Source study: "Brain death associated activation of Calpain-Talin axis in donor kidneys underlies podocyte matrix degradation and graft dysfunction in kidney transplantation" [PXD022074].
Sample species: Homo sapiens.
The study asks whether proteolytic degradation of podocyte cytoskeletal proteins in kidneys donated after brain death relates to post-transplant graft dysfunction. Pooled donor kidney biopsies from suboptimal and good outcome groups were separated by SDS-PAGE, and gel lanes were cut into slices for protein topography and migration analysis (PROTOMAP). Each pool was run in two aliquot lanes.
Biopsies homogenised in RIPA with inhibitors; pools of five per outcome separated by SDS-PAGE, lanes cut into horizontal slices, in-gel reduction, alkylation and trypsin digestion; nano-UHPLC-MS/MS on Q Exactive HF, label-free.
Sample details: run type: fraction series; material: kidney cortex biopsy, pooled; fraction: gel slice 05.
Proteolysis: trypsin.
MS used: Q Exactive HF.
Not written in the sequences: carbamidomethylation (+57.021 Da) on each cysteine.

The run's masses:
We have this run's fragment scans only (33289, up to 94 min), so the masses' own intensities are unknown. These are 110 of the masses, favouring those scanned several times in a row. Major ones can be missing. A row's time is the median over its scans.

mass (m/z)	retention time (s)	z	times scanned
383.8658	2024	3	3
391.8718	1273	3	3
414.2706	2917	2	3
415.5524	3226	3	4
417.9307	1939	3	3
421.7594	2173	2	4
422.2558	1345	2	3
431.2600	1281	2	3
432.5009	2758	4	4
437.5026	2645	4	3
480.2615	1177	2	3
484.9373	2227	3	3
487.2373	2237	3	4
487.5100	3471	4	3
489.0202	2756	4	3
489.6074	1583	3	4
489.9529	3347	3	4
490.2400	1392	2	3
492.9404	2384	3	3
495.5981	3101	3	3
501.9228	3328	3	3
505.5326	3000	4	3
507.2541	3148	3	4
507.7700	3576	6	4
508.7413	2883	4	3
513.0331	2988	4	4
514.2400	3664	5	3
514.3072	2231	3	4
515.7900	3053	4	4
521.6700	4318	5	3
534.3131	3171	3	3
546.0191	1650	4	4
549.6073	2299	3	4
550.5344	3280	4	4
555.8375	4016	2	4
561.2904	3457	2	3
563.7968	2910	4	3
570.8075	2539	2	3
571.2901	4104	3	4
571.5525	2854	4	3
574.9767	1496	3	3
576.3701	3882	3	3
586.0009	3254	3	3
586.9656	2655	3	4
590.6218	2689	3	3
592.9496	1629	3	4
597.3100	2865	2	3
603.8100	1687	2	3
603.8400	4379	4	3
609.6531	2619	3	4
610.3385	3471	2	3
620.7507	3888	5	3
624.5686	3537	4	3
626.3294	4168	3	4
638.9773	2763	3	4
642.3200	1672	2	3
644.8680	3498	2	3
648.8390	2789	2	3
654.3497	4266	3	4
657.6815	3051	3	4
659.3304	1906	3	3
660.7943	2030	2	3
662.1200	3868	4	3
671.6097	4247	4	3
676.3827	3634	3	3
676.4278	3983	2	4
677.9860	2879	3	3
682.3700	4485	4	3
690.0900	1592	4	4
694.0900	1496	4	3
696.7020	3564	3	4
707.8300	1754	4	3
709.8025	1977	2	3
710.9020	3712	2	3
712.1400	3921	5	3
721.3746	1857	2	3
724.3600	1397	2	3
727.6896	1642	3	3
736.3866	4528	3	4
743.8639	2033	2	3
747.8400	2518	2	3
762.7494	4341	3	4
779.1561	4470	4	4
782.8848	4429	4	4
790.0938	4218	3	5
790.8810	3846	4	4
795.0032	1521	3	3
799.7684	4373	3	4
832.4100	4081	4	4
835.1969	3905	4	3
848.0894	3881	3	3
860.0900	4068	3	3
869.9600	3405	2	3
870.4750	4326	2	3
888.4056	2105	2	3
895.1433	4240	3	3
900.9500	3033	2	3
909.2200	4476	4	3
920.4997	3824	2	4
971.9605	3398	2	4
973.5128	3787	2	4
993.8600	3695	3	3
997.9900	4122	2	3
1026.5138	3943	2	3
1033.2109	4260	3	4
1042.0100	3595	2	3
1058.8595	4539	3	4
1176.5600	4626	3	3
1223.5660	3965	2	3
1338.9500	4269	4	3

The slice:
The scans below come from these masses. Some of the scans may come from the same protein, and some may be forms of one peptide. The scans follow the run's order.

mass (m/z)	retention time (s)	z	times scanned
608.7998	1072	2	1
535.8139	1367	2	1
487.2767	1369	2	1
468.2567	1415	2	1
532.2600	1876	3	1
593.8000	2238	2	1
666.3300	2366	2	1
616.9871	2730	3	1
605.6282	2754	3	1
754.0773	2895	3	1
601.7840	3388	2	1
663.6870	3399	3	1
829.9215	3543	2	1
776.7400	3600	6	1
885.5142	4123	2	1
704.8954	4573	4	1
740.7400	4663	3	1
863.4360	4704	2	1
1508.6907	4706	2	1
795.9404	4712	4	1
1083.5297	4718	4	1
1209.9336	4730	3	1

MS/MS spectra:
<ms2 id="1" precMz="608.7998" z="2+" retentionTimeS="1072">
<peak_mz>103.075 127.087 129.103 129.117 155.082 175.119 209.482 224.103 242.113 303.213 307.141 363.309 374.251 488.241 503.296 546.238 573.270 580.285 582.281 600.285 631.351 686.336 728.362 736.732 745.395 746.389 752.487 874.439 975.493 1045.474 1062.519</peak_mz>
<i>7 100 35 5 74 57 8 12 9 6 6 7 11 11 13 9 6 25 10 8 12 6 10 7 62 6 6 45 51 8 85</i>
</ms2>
Suggested sequence: GPSTENQEAKR, very strong
Matched peaks: 127.087 a2 | 155.082 b2 | 175.119 y1 | 224.103 b3-H2O | 242.113 b3 | 303.213 y2 | 374.251 y3 | 488.241 y8++ | 503.296 y4 | 580.285 y10++ | 600.285 parent-NH3++ | 631.351 y5 | 728.362 y6-NH3 | 745.395 y6 | 874.439 y7 | 975.493 y8 | 1062.519 y9

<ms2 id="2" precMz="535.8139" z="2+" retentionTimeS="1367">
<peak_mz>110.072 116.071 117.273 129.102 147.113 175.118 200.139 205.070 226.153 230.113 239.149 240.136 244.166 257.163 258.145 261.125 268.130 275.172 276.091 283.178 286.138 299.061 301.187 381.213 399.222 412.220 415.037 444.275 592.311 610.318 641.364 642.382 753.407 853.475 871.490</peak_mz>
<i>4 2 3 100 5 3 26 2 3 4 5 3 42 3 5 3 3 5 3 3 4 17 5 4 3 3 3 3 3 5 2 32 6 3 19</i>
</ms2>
Suggested sequence: AKTQPTSLPK, very strong
Matched peaks: 129.102 y1-H2O | 147.113 y1 | 200.139 b2 | 230.113 internal-TQ | 244.166 y2 | 268.130 internal-PTS-H2O | 283.178 b3-H2O | 286.138 internal-PTS | 301.187 b3 | 399.222 internal-PTSL | 412.220 b4-NH3 | 610.318 b6-NH3 | 642.382 y6 | 753.407 y7-NH3 | 853.475 y8-H2O | 871.490 y8

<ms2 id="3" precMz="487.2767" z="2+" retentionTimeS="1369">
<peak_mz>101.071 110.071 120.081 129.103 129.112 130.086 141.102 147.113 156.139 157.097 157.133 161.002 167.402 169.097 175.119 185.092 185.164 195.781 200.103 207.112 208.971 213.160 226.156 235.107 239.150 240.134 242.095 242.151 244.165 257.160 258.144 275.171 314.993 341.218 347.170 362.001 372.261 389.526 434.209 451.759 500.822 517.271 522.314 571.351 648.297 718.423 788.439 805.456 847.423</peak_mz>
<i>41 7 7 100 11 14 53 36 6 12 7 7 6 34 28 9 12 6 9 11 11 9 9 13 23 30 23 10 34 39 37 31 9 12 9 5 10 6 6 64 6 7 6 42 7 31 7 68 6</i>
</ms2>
Suggested sequence: APSFAQKPK, very strong
Matched peaks: 101.071 imm Q | 120.081 imm F | 129.103 y1-H2O | 130.086 y1-NH3 | 141.102 a2 | 147.113 y1 | 157.097 internal-PS-CO | 169.097 b2 | 185.092 internal-PS | 200.103 internal-AQ | 207.112 internal-SF-CO | 226.156 y2-H2O | 235.107 internal-SF | 242.151 y4-NH3++ | 244.165 y2 | 257.160 internal-QK | 347.170 internal-FAQ | 372.261 y3 | 451.759 y8++ | 571.351 y5 | 718.423 y6 | 805.456 y7

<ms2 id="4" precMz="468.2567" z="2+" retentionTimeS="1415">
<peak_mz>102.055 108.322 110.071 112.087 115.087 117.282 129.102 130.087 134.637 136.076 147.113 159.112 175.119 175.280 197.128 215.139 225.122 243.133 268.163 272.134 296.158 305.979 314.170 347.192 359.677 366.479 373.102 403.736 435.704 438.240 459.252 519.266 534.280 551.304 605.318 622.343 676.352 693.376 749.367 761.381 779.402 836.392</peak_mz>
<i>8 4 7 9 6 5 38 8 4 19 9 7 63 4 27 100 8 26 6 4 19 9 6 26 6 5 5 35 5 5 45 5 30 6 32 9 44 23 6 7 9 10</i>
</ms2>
Suggested sequence: ELAAGYRR, very strong
Matched peaks: 102.055 a1 | 112.087 imm R-NH3 | 136.076 imm Y | 175.119 y1 | 215.139 a2 | 225.122 b2-H2O | 243.133 b2 | 296.158 b3-H2O | 314.170 b3 | 347.192 y6++ | 403.736 y7++ | 459.252 parent-H2O++ | 534.280 y4-NH3 | 551.304 y4 | 605.318 y5-NH3 | 622.343 y5 | 676.352 y6-NH3 | 693.376 y6 | 761.381 b7

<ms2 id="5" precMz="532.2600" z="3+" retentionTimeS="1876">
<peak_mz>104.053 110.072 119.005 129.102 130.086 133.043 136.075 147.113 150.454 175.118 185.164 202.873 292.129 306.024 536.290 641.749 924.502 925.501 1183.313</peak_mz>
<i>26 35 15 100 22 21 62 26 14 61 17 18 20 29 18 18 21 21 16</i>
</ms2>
Suggested sequence: unassigned

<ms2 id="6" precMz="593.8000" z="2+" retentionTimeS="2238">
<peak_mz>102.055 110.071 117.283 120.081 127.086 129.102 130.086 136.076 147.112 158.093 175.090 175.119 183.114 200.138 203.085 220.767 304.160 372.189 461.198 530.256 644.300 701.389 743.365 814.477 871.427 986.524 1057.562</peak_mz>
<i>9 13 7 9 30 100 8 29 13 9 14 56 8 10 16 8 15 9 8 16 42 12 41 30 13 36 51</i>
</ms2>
Suggested sequence: AMLQVNPEER, very strong
Matched peaks: 102.055 imm E | 158.093 y1-NH3 | 175.090 a2 | 175.119 y1 | 203.085 b2 | 304.160 y2 | 372.189 y6++ | 530.256 y4 | 644.300 y5 | 743.365 y6 | 871.427 y7

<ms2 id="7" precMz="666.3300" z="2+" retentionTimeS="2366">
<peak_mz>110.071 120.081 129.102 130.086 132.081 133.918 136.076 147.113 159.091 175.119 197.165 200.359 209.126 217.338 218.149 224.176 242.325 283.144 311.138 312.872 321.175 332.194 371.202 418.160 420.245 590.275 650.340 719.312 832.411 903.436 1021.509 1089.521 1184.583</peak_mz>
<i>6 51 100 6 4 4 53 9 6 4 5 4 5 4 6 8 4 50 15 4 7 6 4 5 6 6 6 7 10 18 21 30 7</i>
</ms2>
Suggested sequence: FYGNSLETVSSK, very strong
Matched peaks: 120.081 imm F | 129.102 y1-H2O | 130.086 y1-NH3 | 136.076 imm Y | 147.113 y1 | 283.144 a2 | 311.138 b2 | 321.175 y3 | 420.245 y4 | 650.340 y6 | 1021.509 y10 | 1184.583 y11

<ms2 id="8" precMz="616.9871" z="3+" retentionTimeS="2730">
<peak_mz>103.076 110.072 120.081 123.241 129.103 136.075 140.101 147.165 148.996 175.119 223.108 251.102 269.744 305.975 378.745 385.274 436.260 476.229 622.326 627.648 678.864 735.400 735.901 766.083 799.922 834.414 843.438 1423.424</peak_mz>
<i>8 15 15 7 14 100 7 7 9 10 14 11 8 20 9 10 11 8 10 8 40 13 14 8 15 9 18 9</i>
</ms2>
Suggested sequence: YSELLQEDDRQLIAR, very strong
Matched peaks: 136.075 imm Y | 175.119 y1 | 223.108 a2 | 251.102 b2 | 378.745 y6++ | 436.260 y7++ | 622.326 y10++ | 678.864 y11++ | 735.400 y12++ | 735.901 y12++ iso1 | 799.922 y13++ | 843.438 y14++

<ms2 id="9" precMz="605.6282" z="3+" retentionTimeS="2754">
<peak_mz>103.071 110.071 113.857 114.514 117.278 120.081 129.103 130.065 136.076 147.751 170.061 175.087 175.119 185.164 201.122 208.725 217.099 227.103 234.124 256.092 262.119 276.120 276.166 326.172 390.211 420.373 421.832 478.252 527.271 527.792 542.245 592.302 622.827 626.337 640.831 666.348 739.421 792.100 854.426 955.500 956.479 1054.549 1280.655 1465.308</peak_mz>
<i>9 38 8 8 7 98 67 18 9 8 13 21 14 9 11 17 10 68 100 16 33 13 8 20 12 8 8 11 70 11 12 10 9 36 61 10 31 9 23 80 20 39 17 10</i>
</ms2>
Suggested sequence: NFGTDPEVTDLVHNTR, very strong
Matched peaks: 110.071 imm H | 120.081 imm F | 175.119 y1 | 201.122 internal-VT | 227.103 internal-PE | 234.124 a2 | 262.119 b2 | 276.166 y2 | 326.172 internal-PEV | 390.211 y3 | 478.252 y8++ | 527.271 y4 | 527.792 y9++ | 542.245 internal-PEVTD | 592.302 y10++ | 626.337 y5 | 640.831 y11++ | 739.421 y6 | 955.500 y8 | 1054.549 y9 | 1280.655 y11

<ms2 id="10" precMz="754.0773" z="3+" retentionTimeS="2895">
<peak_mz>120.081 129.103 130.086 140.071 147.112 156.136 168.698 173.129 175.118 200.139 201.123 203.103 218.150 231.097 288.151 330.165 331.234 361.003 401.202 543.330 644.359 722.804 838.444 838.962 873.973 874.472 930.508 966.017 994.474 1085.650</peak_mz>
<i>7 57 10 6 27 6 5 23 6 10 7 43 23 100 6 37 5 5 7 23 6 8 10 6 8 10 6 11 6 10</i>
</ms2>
Suggested sequence: TEVALAKDMESPTKLDVTLAK, strong
Matched peaks: 129.103 y1-H2O | 130.086 y1-NH3 | 147.112 y1 | 200.139 y2-H2O | 201.123 y2-NH3 | 203.103 a2 | 218.150 y2 | 231.097 b2 | 330.165 b3 | 331.234 y3 | 401.202 b4 | 543.330 y10++ | 838.444 y15++ | 873.973 y16++ | 874.472 y16++ iso1 | 930.508 y17++ | 966.017 y18++ | 1085.650 y10

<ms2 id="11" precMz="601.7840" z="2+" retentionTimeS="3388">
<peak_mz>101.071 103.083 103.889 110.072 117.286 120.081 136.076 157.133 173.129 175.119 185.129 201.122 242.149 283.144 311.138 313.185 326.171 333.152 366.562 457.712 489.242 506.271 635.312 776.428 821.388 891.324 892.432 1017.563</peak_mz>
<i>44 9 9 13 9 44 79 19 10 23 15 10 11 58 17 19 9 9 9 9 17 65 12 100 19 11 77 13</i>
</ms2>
Suggested sequence: YFAWEPSFR, very strong
Matched peaks: 120.081 imm F | 136.076 imm Y | 175.119 y1 | 283.144 a2 | 311.138 b2 | 489.242 y4-NH3 | 506.271 y4 | 635.312 y5 | 821.388 y6 | 892.432 y7

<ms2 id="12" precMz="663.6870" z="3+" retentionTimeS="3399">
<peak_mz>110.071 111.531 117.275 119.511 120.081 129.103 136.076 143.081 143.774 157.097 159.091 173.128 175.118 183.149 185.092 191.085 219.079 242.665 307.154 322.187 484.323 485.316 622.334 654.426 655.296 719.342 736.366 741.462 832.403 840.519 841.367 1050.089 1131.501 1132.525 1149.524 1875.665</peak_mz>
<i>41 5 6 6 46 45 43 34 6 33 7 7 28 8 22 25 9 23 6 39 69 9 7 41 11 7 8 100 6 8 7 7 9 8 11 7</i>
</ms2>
Suggested sequence: SPIYSHFSETVSGLPVIR, strong
Matched peaks: 110.071 imm H | 120.081 imm F | 136.076 imm Y | 157.097 a2 | 175.118 y1 | 185.092 b2 | 242.665 y4++ | 484.323 y4 | 654.426 y6 | 741.462 y7 | 832.403 b7 | 840.519 y8 | 1131.501 b10-H2O | 1149.524 b10

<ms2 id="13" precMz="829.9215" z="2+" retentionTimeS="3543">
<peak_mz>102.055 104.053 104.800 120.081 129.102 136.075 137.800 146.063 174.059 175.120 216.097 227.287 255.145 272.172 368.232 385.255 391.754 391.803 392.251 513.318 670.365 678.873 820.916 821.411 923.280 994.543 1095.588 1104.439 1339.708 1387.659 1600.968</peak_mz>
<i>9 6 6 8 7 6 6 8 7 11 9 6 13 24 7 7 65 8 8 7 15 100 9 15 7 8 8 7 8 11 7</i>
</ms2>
Suggested sequence: [Acetyl]-MEPFTNDRLQLPR, very strong
Matched peaks: 102.055 imm E | 104.053 imm M | 120.081 imm F | 146.063 a1 | 174.059 b1 | 175.120 y1 | 216.097 internal-TN | 255.145 y2-NH3 | 272.172 y2 | 368.232 y3-NH3 | 385.255 y3 | 391.754 y6++ | 513.318 y4 | 670.365 y11-NH3++ | 678.873 y11++ | 820.916 parent-H2O++ | 821.411 parent-NH3++ | 994.543 y8-NH3 | 1095.588 y9-NH3 | 1339.708 y11-NH3 | 1387.659 b11

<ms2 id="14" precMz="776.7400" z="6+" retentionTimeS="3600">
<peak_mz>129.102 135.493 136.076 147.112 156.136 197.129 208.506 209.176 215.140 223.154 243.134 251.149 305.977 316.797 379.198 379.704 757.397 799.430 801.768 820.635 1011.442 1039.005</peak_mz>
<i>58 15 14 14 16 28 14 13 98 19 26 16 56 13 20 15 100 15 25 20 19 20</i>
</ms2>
Suggested sequence: unidentified

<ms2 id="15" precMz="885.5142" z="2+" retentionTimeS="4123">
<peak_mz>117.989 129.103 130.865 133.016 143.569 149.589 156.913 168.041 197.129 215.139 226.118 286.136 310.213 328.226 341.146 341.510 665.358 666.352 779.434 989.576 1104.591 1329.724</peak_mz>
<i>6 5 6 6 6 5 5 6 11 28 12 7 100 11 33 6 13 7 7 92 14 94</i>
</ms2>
Suggested sequence: LTIIPQDPILFSGSLR, strong
Matched peaks: 197.129 b2-H2O | 215.139 b2 | 226.118 internal-PQ | 310.213 b3-H2O | 328.226 b3 | 341.146 internal-PQD | 665.358 y12++ | 666.352 y6 | 779.434 y7 | 989.576 y9 | 1104.591 y10 | 1329.724 y12

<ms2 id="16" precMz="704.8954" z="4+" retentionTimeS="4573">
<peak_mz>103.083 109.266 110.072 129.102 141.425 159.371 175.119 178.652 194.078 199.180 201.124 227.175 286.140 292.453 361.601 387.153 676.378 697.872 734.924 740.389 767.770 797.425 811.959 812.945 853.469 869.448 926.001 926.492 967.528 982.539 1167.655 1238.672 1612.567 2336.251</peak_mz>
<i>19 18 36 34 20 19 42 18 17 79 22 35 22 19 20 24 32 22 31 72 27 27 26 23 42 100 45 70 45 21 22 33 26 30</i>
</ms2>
Suggested sequence: ILEAAGGQIIIDGVDIASIGLHDLREK, strong
Matched peaks: 110.072 imm H | 129.102 y1-H2O | 199.180 a2 | 201.124 internal-SI | 227.175 b2 | 286.140 internal-IDG | 676.378 y12++ | 740.389 b8 | 797.425 y6 | 811.959 y15++ | 853.469 b9 | 869.448 y16++ | 926.001 y17++ | 967.528 y8 | 982.539 y18++ | 1167.655 y10 | 1238.672 y11

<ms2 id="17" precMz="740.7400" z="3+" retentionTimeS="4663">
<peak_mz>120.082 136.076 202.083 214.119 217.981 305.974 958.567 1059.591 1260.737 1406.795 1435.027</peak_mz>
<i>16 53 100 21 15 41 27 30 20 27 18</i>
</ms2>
Suggested sequence: SNVNVDLAFSTLVQLIDKSR isolated at M+1, weak / SNVN[Deamidated]VDLAFSTLVQLIDKSR, very weak
Matched peaks (top candidate): 120.082 imm F | 202.083 b2 | 214.119 internal-NV | 958.567 y8 | 1406.795 y12

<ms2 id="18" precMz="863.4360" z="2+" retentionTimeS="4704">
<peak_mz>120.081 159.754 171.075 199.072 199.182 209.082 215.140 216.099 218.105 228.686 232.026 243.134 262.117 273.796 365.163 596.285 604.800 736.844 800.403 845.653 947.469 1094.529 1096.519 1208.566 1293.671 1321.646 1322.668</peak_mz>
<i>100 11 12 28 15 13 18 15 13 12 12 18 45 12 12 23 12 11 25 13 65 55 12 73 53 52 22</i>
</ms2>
Suggested sequence: NTIREWFFNLLESG, strong
Matched peaks: 120.081 imm F | 199.072 b2-NH3 | 215.140 internal-TI | 216.099 b2 | 243.134 internal-LE | 262.117 internal-FN | 596.285 b9-NH3++ | 604.800 b9++ | 800.403 b6 | 947.469 b7 | 1094.529 b8 | 1208.566 b9 | 1293.671 a10 | 1321.646 b10

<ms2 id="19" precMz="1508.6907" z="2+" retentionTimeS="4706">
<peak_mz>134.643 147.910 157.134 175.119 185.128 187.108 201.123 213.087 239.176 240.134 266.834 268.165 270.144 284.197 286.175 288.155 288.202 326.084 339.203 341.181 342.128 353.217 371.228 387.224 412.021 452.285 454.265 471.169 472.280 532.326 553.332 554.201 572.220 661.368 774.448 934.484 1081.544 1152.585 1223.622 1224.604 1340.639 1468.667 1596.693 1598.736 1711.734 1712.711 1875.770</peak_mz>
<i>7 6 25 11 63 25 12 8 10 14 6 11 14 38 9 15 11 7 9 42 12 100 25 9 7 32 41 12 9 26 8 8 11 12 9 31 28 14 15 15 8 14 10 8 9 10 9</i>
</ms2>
Suggested sequence: ALVSVTPDEETYDEEDAAFCLEMLLR, very strong
Matched peaks: 157.134 a2 | 175.119 y1 | 185.128 b2 | 187.108 internal-VS | 201.123 internal-VT | 213.087 internal-PD | 268.165 internal-VSV-H2O | 270.144 internal-SVT-H2O | 284.197 b3 | 286.175 internal-VSV | 288.155 internal-SVT | 288.202 y2 | 342.128 internal-PDE | 353.217 b4-H2O | 371.228 b4 | 387.224 internal-VSVT | 452.285 b5-H2O | 471.169 internal-PDEE | 532.326 y4 | 553.332 b6-H2O | 572.220 internal-PDEET | 661.368 y5 | 774.448 y6 | 934.484 y7 | 1081.544 y8 | 1152.585 y9 | 1223.622 y10

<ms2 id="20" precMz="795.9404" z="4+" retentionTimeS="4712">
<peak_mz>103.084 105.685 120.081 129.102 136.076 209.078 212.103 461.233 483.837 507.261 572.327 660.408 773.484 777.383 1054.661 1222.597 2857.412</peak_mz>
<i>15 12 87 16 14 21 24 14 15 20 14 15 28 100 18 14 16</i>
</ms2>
Suggested sequence: KLYLAALPLAFEALIPNLDEIDHLSCIK, weak
Matched peaks: 120.081 imm F | 129.102 y1-H2O | 136.076 imm Y | 212.103 internal-PN | 507.261 y4 | 660.408 b6 | 773.484 b7 | 777.383 y13++ | 1054.661 b10

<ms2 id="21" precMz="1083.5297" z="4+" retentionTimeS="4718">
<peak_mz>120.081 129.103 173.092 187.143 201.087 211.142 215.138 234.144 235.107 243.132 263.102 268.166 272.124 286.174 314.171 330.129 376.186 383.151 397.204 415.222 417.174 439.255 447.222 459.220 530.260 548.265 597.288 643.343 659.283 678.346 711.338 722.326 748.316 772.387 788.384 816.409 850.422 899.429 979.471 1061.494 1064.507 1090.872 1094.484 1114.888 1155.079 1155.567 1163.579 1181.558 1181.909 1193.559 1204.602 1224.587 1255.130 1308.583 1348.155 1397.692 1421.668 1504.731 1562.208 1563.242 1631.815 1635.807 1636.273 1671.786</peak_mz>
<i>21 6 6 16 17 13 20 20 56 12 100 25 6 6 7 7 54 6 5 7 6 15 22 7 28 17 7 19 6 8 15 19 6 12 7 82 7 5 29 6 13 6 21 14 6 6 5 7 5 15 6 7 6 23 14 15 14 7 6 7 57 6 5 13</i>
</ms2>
Suggested sequence: DFIATLEAEAFDDVVGETVGKTDYIPLLDVDEKTGNSESK, very strong
Matched peaks: 120.081 imm F | 129.103 y1-H2O | 173.092 y3-H2O++ | 187.143 internal-TL-CO | 201.087 internal-EA | 211.142 internal-IP | 215.138 internal-TL | 234.144 y2 | 235.107 a2 | 243.132 internal-LE | 263.102 b2 | 268.166 internal-IAT-H2O | 272.124 internal-AEA | 286.174 internal-IAT | 314.171 internal-LEA | 330.129 internal-EAE | 376.186 b3 | 439.255 internal-PLLD | 447.222 b4 | 530.260 b5-H2O | 548.265 b5 | 597.288 y11++ | 643.343 b6-H2O | 711.338 y13++ | 722.326 y7 | 772.387 b7-H2O | 816.409 y15++ | 850.422 y8 | 979.471 y9 | 1090.872 y30+++ | 1094.484 y10 | 1155.079 b22++ | 1193.559 y11 | 1204.602 y22++ | 1255.130 y23++ | 1308.583 y12 | 1348.155 y25++ | 1397.692 y26++ | 1421.668 y13 | 1504.731 y28++ | 1631.815 y15 | 1635.807 y30++

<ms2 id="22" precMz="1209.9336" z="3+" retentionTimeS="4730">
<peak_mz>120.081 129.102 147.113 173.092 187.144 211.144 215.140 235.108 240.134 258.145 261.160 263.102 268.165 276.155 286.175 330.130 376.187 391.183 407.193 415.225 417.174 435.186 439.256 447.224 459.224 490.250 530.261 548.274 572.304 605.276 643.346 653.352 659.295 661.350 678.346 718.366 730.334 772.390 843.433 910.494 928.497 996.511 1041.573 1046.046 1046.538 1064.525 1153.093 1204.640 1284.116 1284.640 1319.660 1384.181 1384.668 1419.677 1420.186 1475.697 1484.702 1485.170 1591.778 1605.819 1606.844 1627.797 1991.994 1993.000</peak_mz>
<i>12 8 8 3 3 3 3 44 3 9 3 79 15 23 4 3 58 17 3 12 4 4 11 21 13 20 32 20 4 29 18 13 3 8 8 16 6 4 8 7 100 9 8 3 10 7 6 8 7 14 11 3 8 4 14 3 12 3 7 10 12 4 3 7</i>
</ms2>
Against scan 21, this peptide measures about 703.31 Da lighter. The peaks in common include that scan's b2, b3, b4 and b5. Moved by the same mass: that scan's y8 to 147.113 (y1 here), y9 to 276.155 (y2 here), y10 to 391.183 (y3 here), y11 to 490.250 (y4 here), y12 to 605.276 (y5 here).
Suggested sequence: DFIATLEAEAFDDVVGETVGKTDYIPLLDVDEK, very strong
Matched peaks: 120.081 imm F | 129.102 y1-H2O | 147.113 y1 | 173.092 internal-AT | 187.144 internal-TL-CO | 211.144 internal-IP | 215.140 internal-TL | 235.108 a2 | 258.145 y2-H2O | 261.160 internal-FI | 263.102 b2 | 268.165 internal-IAT-H2O | 276.155 y2 | 286.175 internal-IAT | 330.130 internal-EAE | 376.187 b3 | 391.183 y3 | 439.256 internal-PLLD | 447.224 b4 | 490.250 y4 | 530.261 b5-H2O | 548.274 b5 | 605.276 y5 | 643.346 b6-H2O | 653.352 internal-PLLDVD | 661.350 b6 | 718.366 y6 | 772.390 b7-H2O | 843.433 b8-H2O | 910.494 y8-H2O | 928.497 y8 | 996.511 y18++ | 1041.573 y9 | 1046.046 y19++ | 1153.093 y21++ | 1204.640 y10 | 1319.660 y11 | 1384.181 y25++ | 1475.697 y27-NH3++ | 1605.819 y14 | 1991.994 y18 | 1993.000 y18 iso1

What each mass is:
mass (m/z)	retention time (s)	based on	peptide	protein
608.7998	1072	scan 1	GPSTENQEAKR	GBF1
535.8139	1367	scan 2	AKTQPTSLPK	MAP4
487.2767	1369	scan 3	APSFAQKPK	GAK
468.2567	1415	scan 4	ELAAGYRR	CPD
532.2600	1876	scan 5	no label	-
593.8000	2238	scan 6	AMLQVNPEER	GAK
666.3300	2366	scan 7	FYGNSLETVSSK	DDX60
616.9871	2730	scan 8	YSELLQEDDRQLIAR	DDX60
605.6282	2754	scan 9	NFGTDPEVTDLVHNTR	CPD
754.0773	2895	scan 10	TEVALAKDMESPTKLDVTLAK	MAP4
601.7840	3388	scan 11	YFAWEPSFR	ABCC2
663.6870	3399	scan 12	SPIYSHFSETVSGLPVIR	ABCC2
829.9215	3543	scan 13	[Acetyl]-MEPFTNDRLQLPR	LNPEP
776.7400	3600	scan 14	no label	-
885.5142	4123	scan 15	LTIIPQDPILFSGSLR	ABCC2
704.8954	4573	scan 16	ILEAAGGQIIIDGVDIASIGLHDLREK	ABCC2
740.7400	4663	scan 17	SNVNVDLAFSTLVQLIDKSR isolated at M+1 (uncertain)	ARHGAP35, if the peptide is right
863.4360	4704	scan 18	NTIREWFFNLLESG	ENPEP
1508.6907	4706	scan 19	ALVSVTPDEETYDEEDAAFCLEMLLR	GBF1
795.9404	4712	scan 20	KLYLAALPLAFEALIPNLDEIDHLSCIK (uncertain)	ARHGAP35, if the peptide is right
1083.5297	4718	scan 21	DFIATLEAEAFDDVVGETVGKTDYIPLLDVDEKTGNSESK	MAP4
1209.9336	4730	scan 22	DFIATLEAEAFDDVVGETVGKTDYIPLLDVDEK	MAP4

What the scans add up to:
- Scans 1 and 19: 2 peptides of Golgi-specific brefeldin A-resistance guanine nucleotide exchange factor 1 (GBF1, Q92538). These scans cover residues 1096-1106 and 1138-1163 of its 1860 residues.
- Scans 2, 10, 21 and 22: 4 peptides of Microtubule-associated protein 4 (MAP4, P27816). These scans cover residues 24-63, 270-290 and 717-726 of its 1152 residues.
- Scans 3 and 6: 2 peptides of Cyclin-G-associated kinase (GAK, O14976). These scans cover residues 294-303 and 1166-1174 of its 1311 residues.
- Scans 4 and 9: 2 peptides of Carboxypeptidase D (CPD, O75976). These scans cover residues 155-162 and 584-599 of its 1380 residues.
- Scans 7 and 8: 2 peptides of Probable ATP-dependent RNA helicase DDX60 (DDX60, Q8IY21). These scans cover residues 541-552 and 683-697 of its 1712 residues.
- Scans 11, 12, 15 and 16: 4 peptides of ATP-binding cassette sub-family C member 2 (ABCC2, Q92887). These scans cover residues 514-522, 1157-1174 and 1350-1392 of its 1545 residues.